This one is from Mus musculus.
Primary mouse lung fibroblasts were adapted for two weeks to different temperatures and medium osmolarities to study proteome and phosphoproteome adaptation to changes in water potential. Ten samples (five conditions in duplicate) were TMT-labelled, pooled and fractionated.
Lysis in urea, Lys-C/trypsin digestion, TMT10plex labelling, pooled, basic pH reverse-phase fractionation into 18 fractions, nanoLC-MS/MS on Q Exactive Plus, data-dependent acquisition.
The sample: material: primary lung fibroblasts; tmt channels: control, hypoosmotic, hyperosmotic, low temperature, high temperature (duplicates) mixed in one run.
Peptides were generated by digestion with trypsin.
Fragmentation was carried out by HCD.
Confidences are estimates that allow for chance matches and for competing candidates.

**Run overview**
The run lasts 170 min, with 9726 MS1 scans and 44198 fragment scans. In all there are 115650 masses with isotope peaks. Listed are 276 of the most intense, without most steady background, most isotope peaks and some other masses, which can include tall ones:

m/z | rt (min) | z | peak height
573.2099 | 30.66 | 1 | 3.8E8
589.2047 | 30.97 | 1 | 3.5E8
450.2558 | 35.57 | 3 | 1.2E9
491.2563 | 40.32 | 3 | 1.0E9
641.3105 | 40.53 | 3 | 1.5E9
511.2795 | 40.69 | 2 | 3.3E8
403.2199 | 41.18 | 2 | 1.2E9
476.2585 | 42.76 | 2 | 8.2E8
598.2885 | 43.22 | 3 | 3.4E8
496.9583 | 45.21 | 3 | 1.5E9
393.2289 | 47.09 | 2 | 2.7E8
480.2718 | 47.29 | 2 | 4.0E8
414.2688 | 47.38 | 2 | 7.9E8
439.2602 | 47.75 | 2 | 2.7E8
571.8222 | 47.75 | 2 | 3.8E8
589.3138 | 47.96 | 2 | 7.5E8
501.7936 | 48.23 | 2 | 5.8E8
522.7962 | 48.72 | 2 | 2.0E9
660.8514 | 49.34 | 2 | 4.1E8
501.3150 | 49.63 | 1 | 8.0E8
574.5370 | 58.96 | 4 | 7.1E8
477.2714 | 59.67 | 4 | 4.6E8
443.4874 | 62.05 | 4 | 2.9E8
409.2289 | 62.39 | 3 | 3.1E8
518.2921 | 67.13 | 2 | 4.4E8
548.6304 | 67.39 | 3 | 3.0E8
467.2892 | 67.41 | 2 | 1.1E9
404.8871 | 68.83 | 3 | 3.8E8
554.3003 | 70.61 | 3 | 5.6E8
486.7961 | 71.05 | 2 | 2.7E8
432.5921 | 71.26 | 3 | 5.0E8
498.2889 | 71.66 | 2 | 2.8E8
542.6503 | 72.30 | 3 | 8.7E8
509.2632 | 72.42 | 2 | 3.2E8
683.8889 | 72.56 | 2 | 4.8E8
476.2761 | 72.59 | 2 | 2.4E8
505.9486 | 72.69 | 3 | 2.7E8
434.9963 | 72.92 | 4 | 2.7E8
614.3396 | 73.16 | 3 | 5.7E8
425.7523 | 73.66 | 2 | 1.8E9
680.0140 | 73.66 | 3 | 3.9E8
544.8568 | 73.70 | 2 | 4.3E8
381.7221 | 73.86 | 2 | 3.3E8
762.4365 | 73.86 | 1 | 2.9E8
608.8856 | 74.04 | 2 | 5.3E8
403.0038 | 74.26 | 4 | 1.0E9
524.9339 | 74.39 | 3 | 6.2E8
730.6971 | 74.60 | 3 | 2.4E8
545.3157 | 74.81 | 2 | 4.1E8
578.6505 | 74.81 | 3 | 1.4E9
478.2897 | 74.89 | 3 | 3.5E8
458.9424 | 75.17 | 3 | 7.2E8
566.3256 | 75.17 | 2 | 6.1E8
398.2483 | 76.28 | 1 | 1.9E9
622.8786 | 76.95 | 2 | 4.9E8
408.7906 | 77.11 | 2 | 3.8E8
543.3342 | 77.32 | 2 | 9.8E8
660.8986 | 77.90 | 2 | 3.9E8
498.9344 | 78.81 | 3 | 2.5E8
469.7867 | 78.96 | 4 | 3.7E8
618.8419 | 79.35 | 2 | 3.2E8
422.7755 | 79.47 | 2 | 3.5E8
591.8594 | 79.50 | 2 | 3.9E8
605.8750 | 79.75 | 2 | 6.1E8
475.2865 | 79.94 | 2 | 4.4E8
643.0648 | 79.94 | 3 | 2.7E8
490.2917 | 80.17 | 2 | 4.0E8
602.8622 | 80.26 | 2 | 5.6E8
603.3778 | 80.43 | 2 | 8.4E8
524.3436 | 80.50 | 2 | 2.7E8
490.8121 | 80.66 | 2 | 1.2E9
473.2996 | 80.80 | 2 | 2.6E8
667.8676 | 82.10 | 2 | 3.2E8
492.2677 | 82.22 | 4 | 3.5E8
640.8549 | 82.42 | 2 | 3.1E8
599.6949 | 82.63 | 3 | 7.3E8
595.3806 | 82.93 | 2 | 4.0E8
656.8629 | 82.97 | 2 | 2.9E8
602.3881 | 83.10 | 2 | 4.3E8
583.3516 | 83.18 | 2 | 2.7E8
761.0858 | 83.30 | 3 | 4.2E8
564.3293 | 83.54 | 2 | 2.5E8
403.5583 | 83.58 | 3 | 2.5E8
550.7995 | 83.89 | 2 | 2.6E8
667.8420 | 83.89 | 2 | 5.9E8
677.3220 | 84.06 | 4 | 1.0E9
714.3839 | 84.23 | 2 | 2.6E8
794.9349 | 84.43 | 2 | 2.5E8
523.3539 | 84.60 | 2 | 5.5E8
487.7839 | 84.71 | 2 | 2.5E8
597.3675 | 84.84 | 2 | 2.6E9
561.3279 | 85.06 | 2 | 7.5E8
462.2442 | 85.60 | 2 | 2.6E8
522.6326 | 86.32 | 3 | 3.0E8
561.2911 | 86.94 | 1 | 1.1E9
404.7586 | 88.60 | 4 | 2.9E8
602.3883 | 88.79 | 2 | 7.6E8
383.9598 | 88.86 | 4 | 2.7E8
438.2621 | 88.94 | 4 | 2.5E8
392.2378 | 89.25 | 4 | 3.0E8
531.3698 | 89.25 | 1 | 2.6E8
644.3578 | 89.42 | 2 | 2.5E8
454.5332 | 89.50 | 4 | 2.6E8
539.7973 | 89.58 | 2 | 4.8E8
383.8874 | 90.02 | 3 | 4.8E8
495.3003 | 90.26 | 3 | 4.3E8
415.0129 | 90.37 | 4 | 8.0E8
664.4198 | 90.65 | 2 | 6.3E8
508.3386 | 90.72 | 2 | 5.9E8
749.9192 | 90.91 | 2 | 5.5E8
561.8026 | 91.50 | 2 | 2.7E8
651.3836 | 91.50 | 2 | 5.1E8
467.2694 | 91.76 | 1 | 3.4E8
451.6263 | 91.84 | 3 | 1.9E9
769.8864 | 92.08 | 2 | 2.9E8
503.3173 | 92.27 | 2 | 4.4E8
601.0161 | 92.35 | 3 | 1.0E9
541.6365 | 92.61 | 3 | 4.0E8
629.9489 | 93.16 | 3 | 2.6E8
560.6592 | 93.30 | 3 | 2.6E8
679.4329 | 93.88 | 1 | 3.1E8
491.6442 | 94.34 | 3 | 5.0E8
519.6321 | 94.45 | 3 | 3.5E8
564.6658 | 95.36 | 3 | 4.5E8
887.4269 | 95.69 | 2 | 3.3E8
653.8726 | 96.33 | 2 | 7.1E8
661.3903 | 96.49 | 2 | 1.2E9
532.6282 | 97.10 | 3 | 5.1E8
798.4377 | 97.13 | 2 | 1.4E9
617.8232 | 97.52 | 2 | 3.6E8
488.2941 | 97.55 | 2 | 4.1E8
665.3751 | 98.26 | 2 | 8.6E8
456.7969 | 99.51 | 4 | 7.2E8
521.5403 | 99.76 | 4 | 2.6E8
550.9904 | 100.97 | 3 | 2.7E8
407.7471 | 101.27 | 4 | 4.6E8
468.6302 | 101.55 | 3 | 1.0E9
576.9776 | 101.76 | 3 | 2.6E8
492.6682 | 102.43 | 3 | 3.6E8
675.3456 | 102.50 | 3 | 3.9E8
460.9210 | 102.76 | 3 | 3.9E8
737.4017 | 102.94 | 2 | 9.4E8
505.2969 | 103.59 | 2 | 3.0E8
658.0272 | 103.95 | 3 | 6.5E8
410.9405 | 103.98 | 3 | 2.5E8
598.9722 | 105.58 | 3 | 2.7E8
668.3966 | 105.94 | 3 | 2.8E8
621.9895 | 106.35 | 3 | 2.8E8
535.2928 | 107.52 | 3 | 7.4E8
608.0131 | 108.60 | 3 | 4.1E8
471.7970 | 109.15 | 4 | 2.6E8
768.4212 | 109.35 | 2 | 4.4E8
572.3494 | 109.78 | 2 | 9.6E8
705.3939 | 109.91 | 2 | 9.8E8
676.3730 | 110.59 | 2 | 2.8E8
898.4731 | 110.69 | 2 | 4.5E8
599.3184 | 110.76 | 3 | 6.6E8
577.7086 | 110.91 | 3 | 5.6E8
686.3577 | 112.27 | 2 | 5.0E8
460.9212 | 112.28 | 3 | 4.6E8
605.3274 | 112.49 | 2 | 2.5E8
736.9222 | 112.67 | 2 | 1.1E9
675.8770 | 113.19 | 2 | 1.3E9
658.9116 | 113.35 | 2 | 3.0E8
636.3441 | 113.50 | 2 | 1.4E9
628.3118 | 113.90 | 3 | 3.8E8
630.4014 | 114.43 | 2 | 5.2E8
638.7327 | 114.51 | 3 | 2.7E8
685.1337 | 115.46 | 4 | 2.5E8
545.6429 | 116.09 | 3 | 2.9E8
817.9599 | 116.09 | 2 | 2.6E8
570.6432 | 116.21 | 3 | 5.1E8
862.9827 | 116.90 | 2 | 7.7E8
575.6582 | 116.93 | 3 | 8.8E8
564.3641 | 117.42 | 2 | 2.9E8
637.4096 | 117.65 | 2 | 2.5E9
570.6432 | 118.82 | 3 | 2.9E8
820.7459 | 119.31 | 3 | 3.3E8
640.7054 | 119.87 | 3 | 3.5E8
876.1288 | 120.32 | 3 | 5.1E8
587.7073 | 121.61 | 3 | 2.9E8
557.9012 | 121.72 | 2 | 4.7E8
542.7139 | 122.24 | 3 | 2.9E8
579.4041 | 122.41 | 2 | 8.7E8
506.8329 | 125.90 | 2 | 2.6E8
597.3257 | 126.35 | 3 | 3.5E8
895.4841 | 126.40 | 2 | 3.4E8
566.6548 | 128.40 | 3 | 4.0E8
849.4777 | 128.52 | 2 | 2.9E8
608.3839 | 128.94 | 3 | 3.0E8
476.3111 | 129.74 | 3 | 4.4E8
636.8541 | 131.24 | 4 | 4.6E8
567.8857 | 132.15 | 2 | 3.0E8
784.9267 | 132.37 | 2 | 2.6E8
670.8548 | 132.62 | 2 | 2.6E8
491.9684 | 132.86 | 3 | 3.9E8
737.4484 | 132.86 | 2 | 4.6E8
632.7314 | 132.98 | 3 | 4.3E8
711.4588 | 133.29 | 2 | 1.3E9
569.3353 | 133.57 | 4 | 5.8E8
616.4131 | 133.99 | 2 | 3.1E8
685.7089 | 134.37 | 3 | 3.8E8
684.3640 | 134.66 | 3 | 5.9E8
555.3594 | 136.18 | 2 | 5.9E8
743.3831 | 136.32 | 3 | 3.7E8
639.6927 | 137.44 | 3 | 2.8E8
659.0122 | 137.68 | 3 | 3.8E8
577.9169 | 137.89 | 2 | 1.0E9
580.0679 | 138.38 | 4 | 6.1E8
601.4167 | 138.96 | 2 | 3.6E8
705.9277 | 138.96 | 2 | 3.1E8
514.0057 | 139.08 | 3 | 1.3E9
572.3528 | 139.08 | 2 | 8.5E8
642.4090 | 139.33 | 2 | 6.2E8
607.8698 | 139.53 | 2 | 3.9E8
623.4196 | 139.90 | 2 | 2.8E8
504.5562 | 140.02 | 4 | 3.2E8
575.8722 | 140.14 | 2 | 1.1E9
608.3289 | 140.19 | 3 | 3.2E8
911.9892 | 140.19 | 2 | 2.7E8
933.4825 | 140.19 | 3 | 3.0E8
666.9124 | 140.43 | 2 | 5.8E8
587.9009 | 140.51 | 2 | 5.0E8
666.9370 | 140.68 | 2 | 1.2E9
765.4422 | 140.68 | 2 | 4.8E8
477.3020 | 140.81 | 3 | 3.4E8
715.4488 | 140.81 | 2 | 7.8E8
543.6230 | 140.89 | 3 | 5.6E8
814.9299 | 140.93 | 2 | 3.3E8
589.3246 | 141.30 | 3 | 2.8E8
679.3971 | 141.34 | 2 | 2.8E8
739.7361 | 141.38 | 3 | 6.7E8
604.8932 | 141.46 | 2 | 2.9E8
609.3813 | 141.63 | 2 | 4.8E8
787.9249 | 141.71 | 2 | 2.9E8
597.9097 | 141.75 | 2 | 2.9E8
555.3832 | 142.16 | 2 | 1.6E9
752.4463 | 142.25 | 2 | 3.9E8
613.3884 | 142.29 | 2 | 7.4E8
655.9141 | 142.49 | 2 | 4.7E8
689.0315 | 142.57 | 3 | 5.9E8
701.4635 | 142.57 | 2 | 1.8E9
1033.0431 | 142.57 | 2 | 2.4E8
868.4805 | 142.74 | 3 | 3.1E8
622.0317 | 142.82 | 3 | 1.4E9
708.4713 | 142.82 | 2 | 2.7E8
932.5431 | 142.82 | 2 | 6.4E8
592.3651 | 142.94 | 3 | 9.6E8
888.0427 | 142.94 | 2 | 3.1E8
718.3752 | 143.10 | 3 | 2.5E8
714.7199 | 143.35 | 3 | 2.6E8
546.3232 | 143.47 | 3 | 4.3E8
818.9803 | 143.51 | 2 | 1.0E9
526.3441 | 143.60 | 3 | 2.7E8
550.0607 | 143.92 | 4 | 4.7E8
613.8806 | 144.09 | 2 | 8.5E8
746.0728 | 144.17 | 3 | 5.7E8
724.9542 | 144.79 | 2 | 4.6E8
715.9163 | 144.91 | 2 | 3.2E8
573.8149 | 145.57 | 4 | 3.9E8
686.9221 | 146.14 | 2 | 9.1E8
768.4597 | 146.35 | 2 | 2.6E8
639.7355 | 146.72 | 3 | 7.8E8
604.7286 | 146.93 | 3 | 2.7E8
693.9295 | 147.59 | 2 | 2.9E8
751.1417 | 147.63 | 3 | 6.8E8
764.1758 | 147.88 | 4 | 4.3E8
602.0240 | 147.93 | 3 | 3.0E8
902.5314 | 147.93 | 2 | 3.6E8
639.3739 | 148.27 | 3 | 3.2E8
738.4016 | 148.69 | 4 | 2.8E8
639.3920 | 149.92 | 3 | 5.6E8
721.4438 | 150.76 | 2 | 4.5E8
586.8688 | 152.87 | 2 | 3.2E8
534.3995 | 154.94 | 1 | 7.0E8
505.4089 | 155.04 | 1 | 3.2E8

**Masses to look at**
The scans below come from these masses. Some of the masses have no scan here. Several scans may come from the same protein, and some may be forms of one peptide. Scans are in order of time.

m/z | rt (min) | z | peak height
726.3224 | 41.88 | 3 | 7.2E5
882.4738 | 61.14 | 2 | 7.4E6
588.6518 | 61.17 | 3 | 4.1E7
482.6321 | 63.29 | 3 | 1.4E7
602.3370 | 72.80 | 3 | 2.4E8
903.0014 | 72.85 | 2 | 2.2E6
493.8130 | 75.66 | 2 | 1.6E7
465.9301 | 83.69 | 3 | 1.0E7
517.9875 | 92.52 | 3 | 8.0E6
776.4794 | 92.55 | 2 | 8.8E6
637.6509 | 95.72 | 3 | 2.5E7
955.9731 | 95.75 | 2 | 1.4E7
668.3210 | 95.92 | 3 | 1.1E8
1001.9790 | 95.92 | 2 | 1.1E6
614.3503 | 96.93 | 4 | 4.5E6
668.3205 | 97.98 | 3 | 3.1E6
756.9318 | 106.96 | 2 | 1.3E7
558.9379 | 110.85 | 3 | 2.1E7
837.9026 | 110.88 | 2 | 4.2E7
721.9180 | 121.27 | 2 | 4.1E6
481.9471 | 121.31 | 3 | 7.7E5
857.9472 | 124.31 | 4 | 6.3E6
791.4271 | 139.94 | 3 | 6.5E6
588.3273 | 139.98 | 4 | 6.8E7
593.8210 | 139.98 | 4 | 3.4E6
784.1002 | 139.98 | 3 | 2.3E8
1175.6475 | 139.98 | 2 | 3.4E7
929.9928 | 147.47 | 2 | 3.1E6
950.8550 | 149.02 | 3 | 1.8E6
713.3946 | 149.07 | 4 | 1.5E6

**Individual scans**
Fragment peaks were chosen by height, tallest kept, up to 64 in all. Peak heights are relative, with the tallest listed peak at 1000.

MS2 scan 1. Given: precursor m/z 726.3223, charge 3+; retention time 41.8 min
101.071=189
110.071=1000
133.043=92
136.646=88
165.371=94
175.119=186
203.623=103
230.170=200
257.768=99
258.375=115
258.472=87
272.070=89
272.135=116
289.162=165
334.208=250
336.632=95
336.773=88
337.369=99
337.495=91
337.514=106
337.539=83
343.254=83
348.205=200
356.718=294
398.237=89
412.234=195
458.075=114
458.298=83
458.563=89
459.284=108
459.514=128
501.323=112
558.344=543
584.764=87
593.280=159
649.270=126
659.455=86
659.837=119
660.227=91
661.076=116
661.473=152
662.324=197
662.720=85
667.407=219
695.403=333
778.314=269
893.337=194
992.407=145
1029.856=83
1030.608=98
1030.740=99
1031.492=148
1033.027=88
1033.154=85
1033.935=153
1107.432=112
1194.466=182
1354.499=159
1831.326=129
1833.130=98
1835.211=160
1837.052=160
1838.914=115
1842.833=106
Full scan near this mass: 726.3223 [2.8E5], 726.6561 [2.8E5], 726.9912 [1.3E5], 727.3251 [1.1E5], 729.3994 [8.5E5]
Annotation:
y1 +R 175.12
y2 +N 289.16
y5 +C(+57.02)AE 649.27
y6 +E 778.31
y7 +D 893.34
y8 +V 992.41
y9 +D 1107.43
y10 +S 1194.47
y11 +C(+57.02) 1354.50
b1 +(+229.16)-I 343.25
b3 +GT 501.32
b4 +G 558.34
b5 +H 695.40
b5^2+ 348.21
b6^2+ +Q 412.23
b9^2+ +C(+57.02)SD 593.28
y2-NH3 272.14
b9-NH3^2+ 584.76
a5 667.41
immonium Q 101.07
immonium H 110.07
immonium C(cam) 133.04
tag ion 230.17
Interpretation: (+229.16)-IGTGHQC(+57.02)SDVDEC(+57.02)AENR, 99%

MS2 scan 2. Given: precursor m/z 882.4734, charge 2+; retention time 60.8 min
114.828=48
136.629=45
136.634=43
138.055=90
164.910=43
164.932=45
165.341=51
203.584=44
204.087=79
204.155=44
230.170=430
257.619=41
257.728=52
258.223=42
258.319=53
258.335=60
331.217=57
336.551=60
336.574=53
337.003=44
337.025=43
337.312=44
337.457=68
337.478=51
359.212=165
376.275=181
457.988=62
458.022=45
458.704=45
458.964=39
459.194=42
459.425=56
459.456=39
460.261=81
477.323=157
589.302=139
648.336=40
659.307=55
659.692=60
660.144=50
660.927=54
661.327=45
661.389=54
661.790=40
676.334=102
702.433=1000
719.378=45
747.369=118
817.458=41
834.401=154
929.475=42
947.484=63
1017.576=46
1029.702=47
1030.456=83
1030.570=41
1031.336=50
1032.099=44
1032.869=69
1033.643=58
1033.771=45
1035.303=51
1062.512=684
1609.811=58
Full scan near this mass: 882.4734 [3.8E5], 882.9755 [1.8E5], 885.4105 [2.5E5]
Annotation:
y1 +K(+229.16) 376.28
y2 +T 477.32
y4 +PQ 702.43
y5 +D 817.46
y7 +SL 1017.58
b1 +(+229.16)-E 359.21
b2 +T 460.26
b3 +E 589.30
b4 +S 676.33
b5 +A 747.37
b6 +S 834.40
b7 +L 947.48
b8 +D 1062.51
b7-H2O 929.48
a1 331.22
a4 648.34
a5 719.38
tag ion 230.17
Interpretation: (+229.16)-ETESASLDPQTK(+229.16), 99%

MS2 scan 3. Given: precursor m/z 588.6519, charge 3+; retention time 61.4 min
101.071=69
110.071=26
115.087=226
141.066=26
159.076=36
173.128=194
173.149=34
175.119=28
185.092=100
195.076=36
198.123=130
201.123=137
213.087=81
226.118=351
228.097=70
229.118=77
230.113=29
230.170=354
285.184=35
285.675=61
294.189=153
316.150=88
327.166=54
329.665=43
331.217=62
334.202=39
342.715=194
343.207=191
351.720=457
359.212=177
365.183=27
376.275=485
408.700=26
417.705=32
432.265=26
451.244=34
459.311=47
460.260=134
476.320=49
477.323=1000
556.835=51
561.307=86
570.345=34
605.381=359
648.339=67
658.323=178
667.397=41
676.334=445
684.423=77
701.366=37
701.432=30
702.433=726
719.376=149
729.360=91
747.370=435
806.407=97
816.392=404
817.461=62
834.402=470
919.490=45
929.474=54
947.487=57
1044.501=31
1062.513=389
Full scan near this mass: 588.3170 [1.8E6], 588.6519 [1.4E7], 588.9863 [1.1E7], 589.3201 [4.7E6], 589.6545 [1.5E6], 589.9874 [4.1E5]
The same neutral mass as scan 2, at another charge. Recurring here: that scan's b5, b6, b7, b8, y1, y2, y4 and y5.
Annotation:
y1 +K(+229.16) 376.28
y2 +T 477.32
y3 +Q 605.38
y4 +P 702.43
y4^2+ 351.72
y5 +D 817.46
b1 +(+229.16)-E 359.21
b2 +T 460.26
b4 +ES 676.33
b5 +A 747.37
b6 +S 834.40
b7 +L 947.49
b8 +D 1062.51
y2-H2O 459.31
y3-H2O^2+ 294.19
y4-H2O 684.42
y4-H2O^2+ 342.72
y4-NH3^2+ 343.21
b4-H2O 658.32
b5-H2O 729.36
b6-H2O 816.39
b7-H2O 929.47
b8-H2O 1044.50
a1 331.22
a2 432.27
a3 561.31
a4 648.34
a5 719.38
a6 806.41
a7 919.49
internal SA-H2O 141.07
internal SA 159.08
internal SL-CO 173.13
internal DP-CO 185.09
internal PQ-CO 198.12
internal SL 201.12
internal DP 213.09
internal PQ 226.12
internal LD 229.12
internal QT 230.11
internal SLD 316.15
internal PQT 327.17
immonium Q 101.07
tag ion 230.17
Interpretation: (+229.16)-ETESASLDPQTK(+229.16), 99%

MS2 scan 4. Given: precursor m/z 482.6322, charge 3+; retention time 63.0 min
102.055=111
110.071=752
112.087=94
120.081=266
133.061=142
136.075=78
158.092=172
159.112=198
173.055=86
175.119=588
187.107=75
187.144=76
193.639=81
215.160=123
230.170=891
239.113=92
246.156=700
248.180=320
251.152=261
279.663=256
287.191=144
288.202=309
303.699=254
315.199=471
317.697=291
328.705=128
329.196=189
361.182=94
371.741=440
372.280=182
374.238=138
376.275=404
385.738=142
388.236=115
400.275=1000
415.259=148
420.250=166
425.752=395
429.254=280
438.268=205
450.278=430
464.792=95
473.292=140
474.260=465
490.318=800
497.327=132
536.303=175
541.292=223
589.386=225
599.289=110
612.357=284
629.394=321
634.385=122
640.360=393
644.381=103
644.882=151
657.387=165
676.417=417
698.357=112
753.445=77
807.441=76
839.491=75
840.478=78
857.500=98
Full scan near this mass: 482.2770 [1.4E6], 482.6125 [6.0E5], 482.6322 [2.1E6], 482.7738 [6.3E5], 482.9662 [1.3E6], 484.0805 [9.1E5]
Annotation:
y1 +K(+229.16) 376.28
y2 +N 490.32
y3 +V 589.39
y4 +S 676.42
b1^2+ +(+229.16)-R 193.64
b2^2+ +D 251.15
b3^2+ +G 279.66
b4 +V 657.39
b4^2+ 329.20
b5^2+ +I 385.74
b6 +S 857.50
b6^2+ 429.25
b3-NH3 541.29
b4-NH3 640.36
b5-NH3 753.45
b6-H2O 839.49
b6-NH3 840.48
b6-H2O^2+ 420.25
a4 629.39
immonium R-NH3 112.09
tag ion 230.17
Interpretation: (+229.16)-RDGVISVNK(+229.16), 99%

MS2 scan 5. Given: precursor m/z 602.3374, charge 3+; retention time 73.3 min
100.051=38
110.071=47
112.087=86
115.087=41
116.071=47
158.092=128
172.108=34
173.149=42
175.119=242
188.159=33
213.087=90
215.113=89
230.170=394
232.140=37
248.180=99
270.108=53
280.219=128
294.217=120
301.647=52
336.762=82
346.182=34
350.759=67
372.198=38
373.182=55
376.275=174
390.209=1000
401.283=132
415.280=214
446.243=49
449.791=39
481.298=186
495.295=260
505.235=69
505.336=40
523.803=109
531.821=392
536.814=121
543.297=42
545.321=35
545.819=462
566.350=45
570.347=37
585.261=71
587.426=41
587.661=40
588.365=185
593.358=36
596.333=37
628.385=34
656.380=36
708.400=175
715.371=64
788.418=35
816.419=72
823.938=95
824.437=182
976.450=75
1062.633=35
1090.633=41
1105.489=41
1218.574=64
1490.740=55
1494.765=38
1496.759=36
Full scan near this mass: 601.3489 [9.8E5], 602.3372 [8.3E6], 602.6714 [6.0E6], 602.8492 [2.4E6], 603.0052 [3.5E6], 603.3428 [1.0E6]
Annotation:
y1 +R 175.12
y2 +G 232.14
y4 +GT 390.21
y5 +D 505.24
y6^2+ +P 301.65
y7 +L 715.37
y8 +T 816.42
y9 +C(+57.02) 976.45
y10 +E 1105.49
y11 +L 1218.57
b1 +(+229.16)-K(+229.16) 587.43
b1^2+ 294.22
b2^2+ +L 350.76
b3^2+ +E 415.28
b4^2+ +C(+57.02) 495.30
b5 +T 1090.63
b5^2+ 545.82
b8^2+ +LPD 708.40
y1-NH3 158.09
y2-NH3 215.11
y4-H2O 372.20
y4-NH3 373.18
y6-NH3 585.26
b5-H2O^2+ 536.81
b6-H2O^2+ 593.36
a5 1062.63
precursor-H2O^3+ 596.33
internal PD 213.09
internal PDG 270.11
immonium R-NH3 112.09
tag ion 230.17
Interpretation: (+229.16)-K(+229.16)LEC(+57.02)TLPDGTGR, 99%

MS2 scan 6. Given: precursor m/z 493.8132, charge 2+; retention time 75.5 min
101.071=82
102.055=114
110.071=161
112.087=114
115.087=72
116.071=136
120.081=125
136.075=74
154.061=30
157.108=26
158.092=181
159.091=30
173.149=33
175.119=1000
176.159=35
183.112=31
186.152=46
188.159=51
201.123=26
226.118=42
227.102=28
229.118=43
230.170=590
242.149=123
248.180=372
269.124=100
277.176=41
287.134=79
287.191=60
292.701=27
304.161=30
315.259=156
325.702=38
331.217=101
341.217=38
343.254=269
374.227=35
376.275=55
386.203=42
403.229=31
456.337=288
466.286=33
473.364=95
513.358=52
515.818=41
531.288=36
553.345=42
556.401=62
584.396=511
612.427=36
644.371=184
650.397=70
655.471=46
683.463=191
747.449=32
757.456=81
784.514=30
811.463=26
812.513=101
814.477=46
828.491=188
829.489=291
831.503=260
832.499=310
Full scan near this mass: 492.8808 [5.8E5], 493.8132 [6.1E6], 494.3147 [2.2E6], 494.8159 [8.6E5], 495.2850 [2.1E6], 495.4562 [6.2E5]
Annotation: -
Interpretation: not identified

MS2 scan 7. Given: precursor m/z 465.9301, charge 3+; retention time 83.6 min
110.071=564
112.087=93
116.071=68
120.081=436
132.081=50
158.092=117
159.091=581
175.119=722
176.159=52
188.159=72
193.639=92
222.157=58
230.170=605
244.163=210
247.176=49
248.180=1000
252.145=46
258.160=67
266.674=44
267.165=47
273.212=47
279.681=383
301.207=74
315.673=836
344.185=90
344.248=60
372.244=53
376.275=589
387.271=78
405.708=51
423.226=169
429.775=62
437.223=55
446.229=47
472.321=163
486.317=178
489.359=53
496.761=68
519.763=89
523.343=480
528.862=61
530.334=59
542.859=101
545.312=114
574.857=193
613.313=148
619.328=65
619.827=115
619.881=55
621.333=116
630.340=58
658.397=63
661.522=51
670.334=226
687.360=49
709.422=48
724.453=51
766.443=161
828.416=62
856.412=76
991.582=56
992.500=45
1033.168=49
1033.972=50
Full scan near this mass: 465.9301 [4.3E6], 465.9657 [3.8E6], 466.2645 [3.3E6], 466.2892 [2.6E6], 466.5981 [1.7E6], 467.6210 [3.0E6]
Annotation:
y1 +K(+229.16) 376.28
y2 +F 523.34
y3 +W 709.42
y4 +G 766.44
b1^2+ +(+229.16)-R 193.64
b2^2+ +E 258.16
b3 +D 630.34
b3^2+ 315.67
b4 +G 687.36
b4^2+ 344.19
b5^2+ +W 437.22
y6-H2O 992.50
b3-NH3 613.31
b4-NH3 670.33
b5-NH3 856.41
immonium R-NH3 112.09
immonium F 120.08
immonium W 159.09
tag ion 230.17
Interpretation: (+229.16)-REDGWFK(+229.16), 99%

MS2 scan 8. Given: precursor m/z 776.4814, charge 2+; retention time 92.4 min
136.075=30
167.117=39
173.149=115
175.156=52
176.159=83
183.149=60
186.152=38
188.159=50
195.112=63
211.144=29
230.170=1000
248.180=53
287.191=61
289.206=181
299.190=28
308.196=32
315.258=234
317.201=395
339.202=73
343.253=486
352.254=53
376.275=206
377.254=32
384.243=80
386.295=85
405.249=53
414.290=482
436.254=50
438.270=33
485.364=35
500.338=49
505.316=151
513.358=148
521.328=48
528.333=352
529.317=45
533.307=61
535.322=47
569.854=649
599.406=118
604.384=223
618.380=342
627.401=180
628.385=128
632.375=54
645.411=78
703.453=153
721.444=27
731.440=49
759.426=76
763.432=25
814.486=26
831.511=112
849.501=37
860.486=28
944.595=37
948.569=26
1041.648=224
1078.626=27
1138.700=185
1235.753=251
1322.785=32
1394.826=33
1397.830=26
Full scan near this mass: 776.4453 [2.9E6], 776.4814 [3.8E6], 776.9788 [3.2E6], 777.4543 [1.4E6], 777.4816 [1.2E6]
Annotation:
y1 +K(+229.16) 376.28
y2 +E 505.32
y3 +V 604.38
y4 +V 703.45
y5 +Q 831.51
y6 +I 944.60
y7 +P 1041.65
y7^2+ 521.33
y8 +P 1138.70
y8^2+ 569.85
y9 +P 1235.75
y9^2+ 618.38
b1 +(+229.16)-S 317.20
b5 721.44
b6 +Q 849.50
b7 +V 948.57
y5-NH3 814.49
a1 289.21
internal PPI 308.20
internal PIQ 339.20
internal PPPI 405.25
internal PPIQ 436.25
internal PIQV 438.27
internal PPPIQ 533.31
internal PPIQV 535.32
internal PPPIQV 632.38
tag ion 230.17
Interpretation: (+229.16)-SPPPIQVVEK(+229.16), 99%

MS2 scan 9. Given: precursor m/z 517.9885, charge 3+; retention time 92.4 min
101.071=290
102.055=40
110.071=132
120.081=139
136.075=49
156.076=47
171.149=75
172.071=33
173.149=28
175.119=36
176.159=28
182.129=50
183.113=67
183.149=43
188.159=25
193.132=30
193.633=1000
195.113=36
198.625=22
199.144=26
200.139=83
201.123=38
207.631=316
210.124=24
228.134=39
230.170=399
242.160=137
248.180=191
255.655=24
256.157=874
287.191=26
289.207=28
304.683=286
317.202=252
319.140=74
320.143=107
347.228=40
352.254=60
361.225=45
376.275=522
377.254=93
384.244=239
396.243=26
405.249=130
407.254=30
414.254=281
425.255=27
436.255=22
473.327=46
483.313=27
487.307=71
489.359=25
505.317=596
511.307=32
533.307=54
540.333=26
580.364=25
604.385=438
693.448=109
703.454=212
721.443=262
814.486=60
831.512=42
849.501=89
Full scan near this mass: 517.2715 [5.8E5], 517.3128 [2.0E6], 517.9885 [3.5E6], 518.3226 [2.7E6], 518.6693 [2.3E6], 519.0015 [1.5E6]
The same neutral mass as scan 8, at another charge and at about the same time. The peaks in common include scan 8's b1, b5, b6, y1, y2, y3, y4 and y5.
Annotation:
y1 +K(+229.16) 376.28
y2 +E 505.32
y3 +V 604.39
y4 +V 703.45
y5 +Q 831.51
b1 +(+229.16)-S 317.20
b2 +P 414.25
b3 +P 511.31
b5 +PI 721.44
b6 +Q 849.50
y2-H2O 487.31
y5-NH3 814.49
y5-H2O^2+ 407.25
b2-H2O 396.24
a1 289.21
a3 483.31
a5 693.45
internal PPPI 405.25
internal PPIQ 436.26
internal PPPIQ 533.31
immonium Q 101.07
immonium E 102.06
tag ion 230.17
Interpretation: (+229.16)-SPPPIQVVEK(+229.16), 99%

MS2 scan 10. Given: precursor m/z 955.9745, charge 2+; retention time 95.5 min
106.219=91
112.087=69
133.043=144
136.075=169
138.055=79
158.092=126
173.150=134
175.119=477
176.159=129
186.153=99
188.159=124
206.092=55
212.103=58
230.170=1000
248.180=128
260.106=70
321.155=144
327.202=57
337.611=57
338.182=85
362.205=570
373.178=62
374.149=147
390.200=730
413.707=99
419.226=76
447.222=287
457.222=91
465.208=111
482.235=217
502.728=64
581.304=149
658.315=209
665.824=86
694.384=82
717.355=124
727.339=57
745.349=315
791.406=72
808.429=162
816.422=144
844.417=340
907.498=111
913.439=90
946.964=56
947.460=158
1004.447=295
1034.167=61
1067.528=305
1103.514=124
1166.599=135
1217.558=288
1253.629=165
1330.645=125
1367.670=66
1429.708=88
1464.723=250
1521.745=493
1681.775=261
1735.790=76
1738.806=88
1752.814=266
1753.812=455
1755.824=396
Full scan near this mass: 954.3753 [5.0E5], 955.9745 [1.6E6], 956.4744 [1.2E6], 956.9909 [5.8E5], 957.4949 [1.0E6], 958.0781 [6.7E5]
Annotation:
y1 +R 175.12
y2 +Y 338.18
y4 +GS 482.24
y5 +V 581.30
y6 +L 694.38
y7 +N 808.43
y8 +V 907.50
y9 +C(+57.02) 1067.53
y10 +V 1166.60
y11 +S 1253.63
y12 +N 1367.67
y13 +P 1464.72
y14 +G 1521.75
b1 +(+229.16)-C(+57.02) 390.20
b2 +G 447.22
b4 +PN 658.32
b5 +S 745.35
b6 +V 844.42
b7 +C(+57.02) 1004.45
b8 +V 1103.51
b9 +N 1217.56
b10 +L 1330.65
b11 +V 1429.71
y1-NH3 158.09
y2-NH3 321.16
y4-NH3 465.21
y7-NH3 791.41
b5-H2O 727.34
a1 362.21
a2 419.23
a5 717.36
a6 816.42
precursor-H2O^2+ 946.96
precursor-NH3^2+ 947.46
internal PN 212.10
internal VC(+57.02) 260.11
internal VNL 327.20
internal C(+57.02)VN 374.15
immonium R-NH3 112.09
immonium C(cam) 133.04
immonium Y 136.08
tag ion 230.17
Interpretation: (+229.16)-C(+57.02)GPNSVC(+57.02)VNLVGSYR, 99%

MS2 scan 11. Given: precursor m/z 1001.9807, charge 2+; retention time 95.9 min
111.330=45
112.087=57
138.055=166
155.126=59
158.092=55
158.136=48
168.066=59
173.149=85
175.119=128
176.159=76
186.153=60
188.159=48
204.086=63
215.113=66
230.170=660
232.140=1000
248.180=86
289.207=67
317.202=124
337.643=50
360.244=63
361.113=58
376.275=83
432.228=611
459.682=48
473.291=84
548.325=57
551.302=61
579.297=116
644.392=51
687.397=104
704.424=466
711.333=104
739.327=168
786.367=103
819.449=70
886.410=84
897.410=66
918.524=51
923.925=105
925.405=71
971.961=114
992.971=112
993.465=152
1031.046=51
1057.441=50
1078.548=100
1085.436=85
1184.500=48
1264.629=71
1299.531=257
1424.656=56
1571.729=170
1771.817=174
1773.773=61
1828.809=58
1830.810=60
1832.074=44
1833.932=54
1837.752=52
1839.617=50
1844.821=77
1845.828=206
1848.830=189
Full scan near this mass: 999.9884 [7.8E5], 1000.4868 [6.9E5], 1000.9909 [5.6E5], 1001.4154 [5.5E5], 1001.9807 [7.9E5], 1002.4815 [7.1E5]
Annotation:
y1 +R 175.12
y2 +G 232.14
y4 +K(+229.16)D 704.42
y5 +D 819.45
y6 +V 918.52
y7 +C(+57.02) 1078.55
y8 +W 1264.63
y9 +C(+57.02) 1424.66
y10 +F 1571.73
y10^2+ 786.37
b1 +(+229.16)-S 317.20
b2 +D 432.23
b3 +F 579.30
b4 +C(+57.02) 739.33
b5 +W 925.41
b6 +C(+57.02) 1085.44
b7 +V 1184.50
b8 +D 1299.53
b10 +K(+229.16)D 1771.82
b10^2+ 886.41
y1-NH3 158.09
y2-NH3 215.11
y4-NH3 687.40
a1 289.21
a3 551.30
a4 711.33
a5 897.41
a6 1057.44
precursor-H2O^2+ 992.97
precursor-NH3^2+ 993.47
internal DK(+229.16) 473.29
immonium R-NH3 112.09
tag ion 230.17
Interpretation: (+229.16)-SDFC(+57.02)WC(+57.02)VDK(+229.16)DGR, 99%

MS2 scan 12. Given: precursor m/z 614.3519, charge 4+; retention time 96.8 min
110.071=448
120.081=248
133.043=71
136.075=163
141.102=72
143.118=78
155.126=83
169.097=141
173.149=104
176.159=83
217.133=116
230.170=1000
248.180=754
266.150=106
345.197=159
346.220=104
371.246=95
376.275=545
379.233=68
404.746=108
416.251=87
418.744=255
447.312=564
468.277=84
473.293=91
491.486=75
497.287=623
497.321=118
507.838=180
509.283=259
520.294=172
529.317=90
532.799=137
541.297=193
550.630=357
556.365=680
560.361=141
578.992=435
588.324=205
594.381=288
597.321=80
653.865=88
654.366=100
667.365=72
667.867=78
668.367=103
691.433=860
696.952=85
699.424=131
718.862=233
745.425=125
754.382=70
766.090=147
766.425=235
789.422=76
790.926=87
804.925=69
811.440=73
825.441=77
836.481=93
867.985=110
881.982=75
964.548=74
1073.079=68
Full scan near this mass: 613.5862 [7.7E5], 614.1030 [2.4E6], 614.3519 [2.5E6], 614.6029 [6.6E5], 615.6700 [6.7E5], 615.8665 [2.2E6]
Annotation:
y1 +K(+229.16) 376.28
y2 +A 447.31
y3 +F 594.38
y4 +P 691.43
y4^2+ 346.22
y6 +C(+57.02)L 964.55
b1 +(+229.16)-D 345.20
b3^2+ +K(+229.16)E 416.25
b5^2+ +AD 509.28
b7^2+ +K(+229.16)D 745.43
b7^3+ 497.29
b8^2+ +C(+57.02) 825.44
b8^3+ 550.63
b9^2+ +L 881.98
b9^3+ 588.32
immonium F 120.08
immonium C(cam) 133.04
tag ion 230.17
Interpretation: (+229.16)-DK(+229.16)EADK(+229.16)DC(+57.02)LPFAK(+229.16) via the M+1 peak, 99%

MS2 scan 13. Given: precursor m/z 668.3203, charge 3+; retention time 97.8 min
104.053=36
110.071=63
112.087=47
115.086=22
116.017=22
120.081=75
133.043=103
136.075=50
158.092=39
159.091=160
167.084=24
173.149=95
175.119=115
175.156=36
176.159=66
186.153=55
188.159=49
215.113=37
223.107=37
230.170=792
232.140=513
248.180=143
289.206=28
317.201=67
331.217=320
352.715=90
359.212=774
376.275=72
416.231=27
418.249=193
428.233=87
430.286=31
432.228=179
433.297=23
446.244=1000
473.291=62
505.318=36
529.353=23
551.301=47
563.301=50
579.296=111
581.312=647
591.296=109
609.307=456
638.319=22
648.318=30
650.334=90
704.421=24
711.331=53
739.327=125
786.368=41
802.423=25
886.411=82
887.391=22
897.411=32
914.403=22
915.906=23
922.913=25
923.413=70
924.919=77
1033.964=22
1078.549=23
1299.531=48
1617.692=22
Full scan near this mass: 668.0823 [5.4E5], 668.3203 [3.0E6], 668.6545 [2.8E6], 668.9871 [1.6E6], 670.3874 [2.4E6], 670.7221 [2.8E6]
The same neutral mass as scan 11, at another charge, but 2 min later. Recurring here: that scan's b4, b8, b10^2+, y1, y2, y4, y7 and y10^2+.
Annotation:
y1 +R 175.12
y2 +G 232.14
y4 +K(+229.16)D 704.42
y4^2+ 352.72
y7 +C(+57.02)VD 1078.55
y10^2+ +FC(+57.02)W 786.37
b1 +(+229.16)-S 317.20
b2 +D 432.23
b3 +F 579.30
b4 +C(+57.02) 739.33
b8 1299.53
b10^2+ +K(+229.16)D 886.41
y1-NH3 158.09
y2-NH3 215.11
y5-NH3 802.42
a1 289.21
a3 551.30
a4 711.33
immonium R-NH3 112.09
immonium F 120.08
immonium C(cam) 133.04
immonium W 159.09
tag ion 230.17
Interpretation: (+229.16)-SDFC(+57.02)WC(+57.02)VDK(+229.16)DGR, 99%

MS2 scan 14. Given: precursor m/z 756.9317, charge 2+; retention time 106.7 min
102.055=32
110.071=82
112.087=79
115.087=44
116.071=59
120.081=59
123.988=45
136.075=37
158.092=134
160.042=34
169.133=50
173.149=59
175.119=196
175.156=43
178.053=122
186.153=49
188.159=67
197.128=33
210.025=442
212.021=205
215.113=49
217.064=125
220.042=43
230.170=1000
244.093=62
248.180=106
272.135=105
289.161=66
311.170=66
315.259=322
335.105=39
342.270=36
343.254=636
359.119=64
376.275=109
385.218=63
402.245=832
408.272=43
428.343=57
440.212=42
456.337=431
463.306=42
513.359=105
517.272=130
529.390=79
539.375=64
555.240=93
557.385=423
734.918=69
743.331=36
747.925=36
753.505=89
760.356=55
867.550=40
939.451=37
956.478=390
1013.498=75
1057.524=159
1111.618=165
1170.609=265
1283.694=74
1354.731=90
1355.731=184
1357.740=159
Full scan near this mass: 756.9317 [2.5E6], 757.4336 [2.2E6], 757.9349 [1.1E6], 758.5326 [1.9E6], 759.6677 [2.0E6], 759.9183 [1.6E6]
Annotation:
y1 +R 175.12
y3 +GG 289.16
y4 +L 402.25
y5 +D 517.27
y7 +NE 760.36
y9 +PV 956.48
y10 +T 1057.52
y11 +L 1170.61
b1 +(+229.16)-L 343.25
b2 +L 456.34
b3 +T 557.39
b5 +PV 753.51
b6 +N 867.55
b8 +ED 1111.62
y1-NH3 158.09
y2-NH3 215.11
y3-NH3 272.14
y4-NH3 385.22
y7-NH3 743.33
y9-NH3 939.45
b3-H2O 539.38
a1 315.26
a2 428.34
a3 529.39
precursor-H2O^2+ 747.93
internal PV-CO 169.13
internal PV 197.13
internal NE 244.09
internal PVN 311.17
internal NED 359.12
internal PVNE 440.21
internal PVNED 555.24
immonium E 102.06
immonium R-NH3 112.09
tag ion 230.17
Interpretation: (+229.16)-LLTPVNEDLGGR, 99%

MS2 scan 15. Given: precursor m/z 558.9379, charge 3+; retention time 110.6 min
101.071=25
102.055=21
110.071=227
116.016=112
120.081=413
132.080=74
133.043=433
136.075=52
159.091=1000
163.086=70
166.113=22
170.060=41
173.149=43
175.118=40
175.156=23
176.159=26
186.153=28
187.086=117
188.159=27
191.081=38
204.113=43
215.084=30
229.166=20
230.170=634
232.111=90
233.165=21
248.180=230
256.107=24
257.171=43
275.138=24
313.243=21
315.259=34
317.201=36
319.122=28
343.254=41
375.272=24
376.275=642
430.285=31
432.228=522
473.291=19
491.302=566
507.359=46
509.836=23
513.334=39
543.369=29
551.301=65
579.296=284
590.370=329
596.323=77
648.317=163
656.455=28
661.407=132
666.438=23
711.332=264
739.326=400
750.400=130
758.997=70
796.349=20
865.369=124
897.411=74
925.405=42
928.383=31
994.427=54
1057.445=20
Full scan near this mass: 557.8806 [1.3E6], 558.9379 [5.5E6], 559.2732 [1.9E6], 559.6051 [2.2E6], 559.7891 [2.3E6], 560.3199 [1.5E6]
Compared with scan 13, the neutral mass is about 328.15 Da lighter. Recurring here: that scan's b1, b2, b3 and b4. Shifted by that mass: that scan's y4 to 376.28 (y1 here), y7 to 750.40 (y4 here).
Annotation:
y1 +K(+229.16) 376.28
y2 +D 491.30
y3 +V 590.37
y4 +C(+57.02) 750.40
b1 +(+229.16)-S 317.20
b2 +D 432.23
b3 +F 579.30
b4 +C(+57.02) 739.33
b5 +W 925.41
y2-H2O 473.29
a3 551.30
a4 711.33
a5 897.41
immonium F 120.08
immonium C(cam) 133.04
immonium W 159.09
tag ion 230.17
Interpretation: (+229.16)-SDFC(+57.02)WC(+57.02)VDK(+229.16), 99%

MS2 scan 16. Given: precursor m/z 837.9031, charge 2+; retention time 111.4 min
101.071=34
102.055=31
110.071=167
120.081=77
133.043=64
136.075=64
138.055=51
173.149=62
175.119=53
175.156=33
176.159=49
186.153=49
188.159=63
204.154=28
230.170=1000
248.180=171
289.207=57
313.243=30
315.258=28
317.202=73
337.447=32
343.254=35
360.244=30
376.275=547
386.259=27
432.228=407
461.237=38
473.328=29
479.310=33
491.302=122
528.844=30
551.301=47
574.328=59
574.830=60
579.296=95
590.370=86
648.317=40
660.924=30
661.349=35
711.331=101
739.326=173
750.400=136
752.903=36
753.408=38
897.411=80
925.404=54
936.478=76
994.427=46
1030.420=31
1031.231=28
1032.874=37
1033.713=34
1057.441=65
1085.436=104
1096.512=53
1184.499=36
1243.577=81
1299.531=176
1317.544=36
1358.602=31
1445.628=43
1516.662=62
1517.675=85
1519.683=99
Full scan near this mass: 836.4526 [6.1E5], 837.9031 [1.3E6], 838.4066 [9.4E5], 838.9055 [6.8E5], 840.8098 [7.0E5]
Same neutral mass as scan 15, at another charge. The peaks in common include that scan's b2, b3, b4, b5, y1, y2, y3 and y4.
Annotation:
y1 +K(+229.16) 376.28
y2 +D 491.30
y3 +V 590.37
y4 +C(+57.02) 750.40
y5 +W 936.48
y6 +C(+57.02) 1096.51
y7 +F 1243.58
y8 +D 1358.60
b1 +(+229.16)-S 317.20
b2 +D 432.23
b3 +F 579.30
b4 +C(+57.02) 739.33
b5 +W 925.40
b6 +C(+57.02) 1085.44
b7 +V 1184.50
b8 +D 1299.53
a1 289.21
a3 551.30
a4 711.33
a5 897.41
a6 1057.44
immonium F 120.08
immonium C(cam) 133.04
tag ion 230.17
Interpretation: (+229.16)-SDFC(+57.02)WC(+57.02)VDK(+229.16), 99%

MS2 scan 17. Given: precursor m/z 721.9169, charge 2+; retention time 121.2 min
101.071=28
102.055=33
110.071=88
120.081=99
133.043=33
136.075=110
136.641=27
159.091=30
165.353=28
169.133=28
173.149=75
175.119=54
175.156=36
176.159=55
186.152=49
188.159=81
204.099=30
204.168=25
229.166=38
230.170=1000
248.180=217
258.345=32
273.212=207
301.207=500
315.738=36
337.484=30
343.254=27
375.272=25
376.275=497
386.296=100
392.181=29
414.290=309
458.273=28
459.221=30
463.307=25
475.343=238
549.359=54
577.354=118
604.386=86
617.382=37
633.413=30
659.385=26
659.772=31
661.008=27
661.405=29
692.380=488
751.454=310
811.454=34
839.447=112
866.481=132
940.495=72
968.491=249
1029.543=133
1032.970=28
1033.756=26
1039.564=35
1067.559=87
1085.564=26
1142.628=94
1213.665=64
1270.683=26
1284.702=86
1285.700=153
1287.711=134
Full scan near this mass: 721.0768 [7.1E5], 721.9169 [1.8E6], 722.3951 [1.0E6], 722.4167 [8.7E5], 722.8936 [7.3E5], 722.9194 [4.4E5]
Annotation:
y1 +K(+229.16) 376.28
y2 +V 475.34
y3 +E 604.39
y4 +F 751.45
y5 +D 866.48
y6 +Y 1029.54
y7 +L 1142.63
b1 +(+229.16)-A 301.21
b2 +L 414.29
b3 +Y 577.35
b4 +D 692.38
b5 +F 839.45
b6 +E 968.49
b7 +V 1067.56
a1 273.21
a2 386.30
a3 549.36
a5 811.45
a6 940.50
a7 1039.56
internal LYD 392.18
immonium E 102.06
immonium F 120.08
immonium Y 136.08
tag ion 230.17
Interpretation: (+229.16)-ALYDFEVK(+229.16), 99%

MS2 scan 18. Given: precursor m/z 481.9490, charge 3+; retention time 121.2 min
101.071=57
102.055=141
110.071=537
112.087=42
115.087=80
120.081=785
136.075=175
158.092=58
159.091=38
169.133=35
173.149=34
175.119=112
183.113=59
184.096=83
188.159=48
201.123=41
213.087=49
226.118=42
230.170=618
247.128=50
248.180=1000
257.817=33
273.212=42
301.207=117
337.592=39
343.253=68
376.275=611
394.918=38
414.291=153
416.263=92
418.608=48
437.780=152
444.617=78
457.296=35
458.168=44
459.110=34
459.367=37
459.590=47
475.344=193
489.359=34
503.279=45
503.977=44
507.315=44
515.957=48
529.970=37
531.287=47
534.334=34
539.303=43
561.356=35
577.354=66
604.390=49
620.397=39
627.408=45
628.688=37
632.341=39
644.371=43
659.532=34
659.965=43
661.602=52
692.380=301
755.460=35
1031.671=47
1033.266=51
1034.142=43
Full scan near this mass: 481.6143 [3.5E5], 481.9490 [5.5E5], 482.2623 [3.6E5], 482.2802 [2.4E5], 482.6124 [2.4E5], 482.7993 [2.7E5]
Annotation:
y1 +K(+229.16) 376.28
y2 +V 475.34
y3 +E 604.39
b1 +(+229.16)-A 301.21
b2 +L 414.29
b3 +Y 577.35
b4 +D 692.38
a1 273.21
immonium E 102.06
immonium F 120.08
immonium Y 136.08
tag ion 230.17
Interpretation: (+229.16)-ALYDFEVK(+229.16) via the M+1 peak, 99%

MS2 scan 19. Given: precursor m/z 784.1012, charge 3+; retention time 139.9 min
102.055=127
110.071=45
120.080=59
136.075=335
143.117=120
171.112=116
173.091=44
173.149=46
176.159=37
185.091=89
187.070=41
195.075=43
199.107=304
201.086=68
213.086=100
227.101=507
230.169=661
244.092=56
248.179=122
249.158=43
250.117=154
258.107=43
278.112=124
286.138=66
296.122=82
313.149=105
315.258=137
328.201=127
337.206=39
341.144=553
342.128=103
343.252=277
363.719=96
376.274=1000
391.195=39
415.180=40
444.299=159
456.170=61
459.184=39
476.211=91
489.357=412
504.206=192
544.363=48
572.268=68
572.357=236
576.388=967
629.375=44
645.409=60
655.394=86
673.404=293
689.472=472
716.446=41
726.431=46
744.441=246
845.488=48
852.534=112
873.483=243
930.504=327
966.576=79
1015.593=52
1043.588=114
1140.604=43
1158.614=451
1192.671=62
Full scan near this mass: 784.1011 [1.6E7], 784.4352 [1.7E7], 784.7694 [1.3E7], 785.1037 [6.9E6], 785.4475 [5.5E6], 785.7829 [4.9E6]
Annotation:
y1 +K(+229.16) 376.27
y2 +I 489.36
y3 +S 576.39
y4 +L 689.47
y5 +Y 852.53
y6 +N 966.58
y8 +PE 1192.67
b1 +(+229.16)-I 343.25
b2 +T 444.30
b3 +Q 572.36
b4 +T 673.40
b5 +A 744.44
b6 +E 873.48
b7 +G 930.50
b8 +L 1043.59
b9 +D 1158.61
b4-H2O 655.39
b5-H2O 726.43
b9-H2O 1140.60
a1 315.26
a3 544.36
a4 645.41
a5 716.45
a6 845.49
a8 1015.59
internal GL-CO 143.12
internal GL 171.11
internal TA 173.09
internal DP-CO 185.09
internal EG 187.07
internal PE-CO 199.11
internal AE 201.09
internal DP 213.09
internal PE 227.10
internal EN 244.09
internal NY-CO 250.12
internal AEG 258.11
internal NY 278.11
internal GLD 286.14
internal PEN 341.14
internal DPE 342.13
internal NYL 391.20
internal EGLD 415.18
internal DPEN 456.17
internal PENY 504.21
immonium E 102.06
immonium Y 136.08
tag ion 230.17
Interpretation: (+229.16)-ITQTAEGLDPENYLSIK(+229.16), 99%

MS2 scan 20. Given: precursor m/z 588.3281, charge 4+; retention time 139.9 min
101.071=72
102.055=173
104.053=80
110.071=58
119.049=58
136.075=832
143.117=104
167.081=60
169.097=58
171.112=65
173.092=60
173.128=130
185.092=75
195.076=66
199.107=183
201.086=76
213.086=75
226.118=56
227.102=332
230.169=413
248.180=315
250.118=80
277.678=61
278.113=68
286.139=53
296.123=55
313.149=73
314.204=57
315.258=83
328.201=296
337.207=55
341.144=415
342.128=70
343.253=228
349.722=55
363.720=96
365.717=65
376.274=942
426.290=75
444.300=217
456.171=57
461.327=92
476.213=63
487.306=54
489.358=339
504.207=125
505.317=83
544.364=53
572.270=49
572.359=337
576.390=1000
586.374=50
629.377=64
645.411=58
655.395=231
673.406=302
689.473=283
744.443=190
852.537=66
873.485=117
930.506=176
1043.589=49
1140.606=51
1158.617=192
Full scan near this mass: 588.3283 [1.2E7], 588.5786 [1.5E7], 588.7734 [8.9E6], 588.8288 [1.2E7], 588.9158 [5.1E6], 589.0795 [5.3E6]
Same neutral mass as scan 19, in a different charge state and at about the same time. The peaks in common include that scan's b7, b8, b9, y1, y2, y3, y4 and y5.
Annotation:
y1 +K(+229.16) 376.27
y2 +I 489.36
y3 +S 576.39
y4 +L 689.47
y5 +Y 852.54
b1 +(+229.16)-I 343.25
b2 +T 444.30
b3 +Q 572.36
b4 +T 673.41
b5 +A 744.44
b6 +E 873.49
b7 +G 930.51
b8 +L 1043.59
b9 +D 1158.62
b2-H2O 426.29
b4-H2O 655.40
b9-H2O 1140.61
a1 315.26
a3 544.36
a4 645.41
internal GL-CO 143.12
internal GL 171.11
internal TA 173.09
internal DP-CO 185.09
internal PE-CO 199.11
internal AE 201.09
internal DP 213.09
internal PE 227.10
internal NY-CO 250.12
internal NY 278.11
internal GLD 286.14
internal LSI 314.20
internal PEN 341.14
internal DPE 342.13
internal DPEN 456.17
internal PENY 504.21
immonium Q 101.07
immonium E 102.06
immonium Y 136.08
tag ion 230.17
Interpretation: (+229.16)-ITQTAEGLDPENYLSIK(+229.16), 99%

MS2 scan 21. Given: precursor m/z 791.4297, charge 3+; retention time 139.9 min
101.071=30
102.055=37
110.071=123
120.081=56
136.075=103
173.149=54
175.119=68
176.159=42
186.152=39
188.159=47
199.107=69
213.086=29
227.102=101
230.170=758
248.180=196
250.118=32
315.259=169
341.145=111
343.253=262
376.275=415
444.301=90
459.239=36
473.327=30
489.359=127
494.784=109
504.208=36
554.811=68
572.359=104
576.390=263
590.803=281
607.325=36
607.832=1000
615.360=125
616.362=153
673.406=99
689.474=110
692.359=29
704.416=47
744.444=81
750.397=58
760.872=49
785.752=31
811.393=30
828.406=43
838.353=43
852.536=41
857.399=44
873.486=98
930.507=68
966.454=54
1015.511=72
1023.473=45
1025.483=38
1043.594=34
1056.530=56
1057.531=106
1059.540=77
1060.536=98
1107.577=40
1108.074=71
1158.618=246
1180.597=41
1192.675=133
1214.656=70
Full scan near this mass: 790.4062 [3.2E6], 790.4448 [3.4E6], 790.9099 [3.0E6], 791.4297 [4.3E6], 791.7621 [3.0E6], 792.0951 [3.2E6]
Compared with scan 20, this peptide measures about 21.98 Da heavier. Recurring here: that scan's b7, b8, b9, y1, y2, y3, y4 and y5.
Annotation:
y1 +K(+229.16) 376.28
y2 +I 489.36
y3 +S 576.39
y4 +L 689.47
y5 +Y 852.54
y8 +PE(+21.98)N 1214.66
y8^2+ 607.83
y11^2+ +GLD 750.40
y16^2+ 1015.51
b1 +(+229.16)-I 343.25
b2 +T 444.30
b3 +Q 572.36
b4 +T 673.41
b5 +A 744.44
b6 +E 873.49
b7 +G 930.51
b8 +L 1043.59
b9 +D 1158.62
a1 315.26
precursor-NH3^3+ 785.75
internal DP 213.09
immonium Q 101.07
immonium E 102.06
immonium Y 136.08
tag ion 230.17
Interpretation: (+229.16)-ITQTAEGLDPENYLSIK(+229.16) + a sodium ion in place of a proton (+21.982 Da) (site open), 90%

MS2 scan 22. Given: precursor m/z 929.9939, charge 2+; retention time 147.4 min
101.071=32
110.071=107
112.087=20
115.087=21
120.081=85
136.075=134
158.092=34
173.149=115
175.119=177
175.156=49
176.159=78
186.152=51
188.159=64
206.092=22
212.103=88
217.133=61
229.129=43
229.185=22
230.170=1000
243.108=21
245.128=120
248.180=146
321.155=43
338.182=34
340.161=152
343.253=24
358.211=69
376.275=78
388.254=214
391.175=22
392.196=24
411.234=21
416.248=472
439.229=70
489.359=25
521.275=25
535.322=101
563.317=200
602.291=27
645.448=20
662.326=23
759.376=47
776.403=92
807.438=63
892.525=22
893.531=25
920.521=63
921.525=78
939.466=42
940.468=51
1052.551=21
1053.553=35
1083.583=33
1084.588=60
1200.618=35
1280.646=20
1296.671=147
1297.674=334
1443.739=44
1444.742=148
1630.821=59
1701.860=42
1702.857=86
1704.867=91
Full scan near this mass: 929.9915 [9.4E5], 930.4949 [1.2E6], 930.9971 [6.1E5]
Annotation:
y1 +R 175.12
y2 +Y 338.18
y6 776.40
y7 +Y 939.47
y8 +L 1052.55
y10 +PF 1296.67
y11 +F 1443.74
b1 +(+229.16)-W 416.25
b2 +F 563.32
b4 +PF 807.44
b5 +L 920.52
b6 +Y 1083.58
y1-NH3 158.09
y2-NH3 321.16
y5-NH3 662.33
y6-NH3 759.38
a1 388.25
a2 535.32
a5 892.53
internal PNQ 340.16
internal PFL 358.21
internal FPF 392.20
internal PNQV 439.23
internal PFLY 521.28
internal PNQVY 602.29
immonium Q 101.07
immonium R-NH3 112.09
immonium F 120.08
immonium Y 136.08
tag ion 230.17
Interpretation: (+229.16)-WFPFLYPNQVYR, 99%

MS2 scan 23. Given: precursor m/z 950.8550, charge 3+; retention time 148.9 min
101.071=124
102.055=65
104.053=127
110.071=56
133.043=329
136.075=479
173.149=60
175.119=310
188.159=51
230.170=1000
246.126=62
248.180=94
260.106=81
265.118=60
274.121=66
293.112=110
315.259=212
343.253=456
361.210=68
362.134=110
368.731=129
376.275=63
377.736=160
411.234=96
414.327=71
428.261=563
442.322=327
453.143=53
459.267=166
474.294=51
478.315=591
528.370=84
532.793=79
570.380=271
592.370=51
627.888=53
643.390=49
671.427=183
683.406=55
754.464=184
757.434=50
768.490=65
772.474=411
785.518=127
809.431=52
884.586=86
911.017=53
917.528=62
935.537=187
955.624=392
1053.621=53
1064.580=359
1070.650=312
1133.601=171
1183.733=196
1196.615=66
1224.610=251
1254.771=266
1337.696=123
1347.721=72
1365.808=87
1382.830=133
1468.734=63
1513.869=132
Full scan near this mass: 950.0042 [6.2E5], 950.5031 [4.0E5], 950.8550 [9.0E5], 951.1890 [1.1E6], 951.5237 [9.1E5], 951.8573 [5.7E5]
Annotation:
y1 +R 175.12
y4 +PGV 428.26
y5 +K(+229.16) 785.52
y6 +V 884.59
y7 +A 955.62
y7^2+ 478.32
y8 +D 1070.65
y9 +I 1183.73
y9^2+ 592.37
y10 +A 1254.77
y10^2+ 627.89
y11 +Q 1382.83
y12 +M 1513.87
y12^2+ 757.43
b1 +(+229.16)-L 343.25
b2 +V 442.32
b3 +Q 570.38
b4 +T 671.43
b5 +T 772.47
b6 +Y 935.54
b7 +E 1064.58
b8 +C(+57.02) 1224.61
b9 +L 1337.70
b10 +M 1468.73
y4-NH3 411.23
y5-NH3 768.49
y8-NH3 1053.62
y11-NH3 1365.81
y11-NH3^2+ 683.41
y19-NH3^2+ 1196.62
b5-H2O 754.46
b6-H2O 917.53
a1 315.26
a2 414.33
internal C(+57.02)L-CO 246.13
internal MQ 260.11
internal TY 265.12
internal C(+57.02)L 274.12
internal YE 293.11
internal YEC(+57.02) 453.14
internal AVK(+229.16) 528.37
immonium Q 101.07
immonium E 102.06
immonium M 104.05
immonium C(cam) 133.04
immonium Y 136.08
tag ion 230.17
Interpretation: (+229.16)-LVQTTYEC(+57.02)LMQAIDAVK(+229.16)PGVR, 99%

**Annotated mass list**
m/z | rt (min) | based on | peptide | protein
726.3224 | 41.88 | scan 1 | (+229.16)-IGTGHQC(+57.02)SDVDEC(+57.02)AENR | Nid2
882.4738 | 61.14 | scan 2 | (+229.16)-ETESASLDPQTK(+229.16) | Nid2
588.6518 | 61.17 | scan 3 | (+229.16)-ETESASLDPQTK(+229.16) | Nid2
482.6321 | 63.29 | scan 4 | (+229.16)-RDGVISVNK(+229.16) | Nid2
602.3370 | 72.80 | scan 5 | (+229.16)-K(+229.16)LEC(+57.02)TLPDGTGR | Nid2
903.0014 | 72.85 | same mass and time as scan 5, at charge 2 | (+229.16)-K(+229.16)LEC(+57.02)TLPDGTGR | Nid2
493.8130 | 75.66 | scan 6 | unlabelled | -
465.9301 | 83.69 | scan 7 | (+229.16)-REDGWFK(+229.16) | Sh3rf1
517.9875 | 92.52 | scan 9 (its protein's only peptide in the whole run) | (+229.16)-SPPPIQVVEK(+229.16) | Svep1 (rests on one peptide)
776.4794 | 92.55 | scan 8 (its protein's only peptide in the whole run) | (+229.16)-SPPPIQVVEK(+229.16) | Svep1 (rests on one peptide)
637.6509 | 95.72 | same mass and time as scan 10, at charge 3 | (+229.16)-C(+57.02)GPNSVC(+57.02)VNLVGSYR | Nid2
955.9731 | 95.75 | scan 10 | (+229.16)-C(+57.02)GPNSVC(+57.02)VNLVGSYR | Nid2
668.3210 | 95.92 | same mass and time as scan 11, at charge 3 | (+229.16)-SDFC(+57.02)WC(+57.02)VDK(+229.16)DGR | Nid2
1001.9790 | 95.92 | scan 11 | (+229.16)-SDFC(+57.02)WC(+57.02)VDK(+229.16)DGR | Nid2
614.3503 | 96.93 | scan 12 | (+229.16)-DK(+229.16)EADK(+229.16)DC(+57.02)LPFAK(+229.16) via the M+1 peak | Sh3rf1
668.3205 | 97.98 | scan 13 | (+229.16)-SDFC(+57.02)WC(+57.02)VDK(+229.16)DGR | Nid2
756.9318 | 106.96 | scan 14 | (+229.16)-LLTPVNEDLGGR | Nid2
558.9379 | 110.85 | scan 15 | (+229.16)-SDFC(+57.02)WC(+57.02)VDK(+229.16) | Nid2
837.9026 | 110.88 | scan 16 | (+229.16)-SDFC(+57.02)WC(+57.02)VDK(+229.16) | Nid2
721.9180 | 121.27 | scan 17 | (+229.16)-ALYDFEVK(+229.16) | Sh3rf1
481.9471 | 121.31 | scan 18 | (+229.16)-ALYDFEVK(+229.16) via the M+1 peak | Sh3rf1
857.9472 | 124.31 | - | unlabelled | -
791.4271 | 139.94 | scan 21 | (+229.16)-ITQTAEGLDPENYLSIK(+229.16), carrying a sodium ion in place of a proton (+21.982 Da) at an undetermined site | Nid2
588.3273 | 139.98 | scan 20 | (+229.16)-ITQTAEGLDPENYLSIK(+229.16) | Nid2
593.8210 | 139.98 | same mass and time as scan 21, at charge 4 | (+229.16)-ITQTAEGLDPENYLSIK(+229.16) and a sodium ion in place of a proton (+21.982 Da), position not fixed by the fragments | Nid2
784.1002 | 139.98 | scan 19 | (+229.16)-ITQTAEGLDPENYLSIK(+229.16) | Nid2
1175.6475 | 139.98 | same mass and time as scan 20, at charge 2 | (+229.16)-ITQTAEGLDPENYLSIK(+229.16) | Nid2
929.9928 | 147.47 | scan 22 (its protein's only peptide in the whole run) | (+229.16)-WFPFLYPNQVYR | Ctc1 (rests on one peptide)
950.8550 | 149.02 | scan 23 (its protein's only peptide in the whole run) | (+229.16)-LVQTTYEC(+57.02)LMQAIDAVK(+229.16)PGVR | Metap1 (rests on one peptide)
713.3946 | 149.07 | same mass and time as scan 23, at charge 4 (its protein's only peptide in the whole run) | (+229.16)-LVQTTYEC(+57.02)LMQAIDAVK(+229.16)PGVR | Metap1 (rests on one peptide)

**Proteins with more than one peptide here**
- Scans 1, 2, 3, 4, 5, 10, 11, 13, 14, 15, 16, 19, 20 and 21: 9 peptides of Nidogen-2 (Nid2, O88322). These scans cover residues 383-394, 431-442, 652-668, 835-849, 907-923, 1086-1097, 1325-1336 and 1363-1371 of its 1403 residues.
- Scans 7, 12, 17 and 18: 3 peptides of E3 ubiquitin-protein ligase SH3RF1 (Sh3rf1, Q69ZI1). These scans cover residues 203-223 and 866-872 of its 892 residues.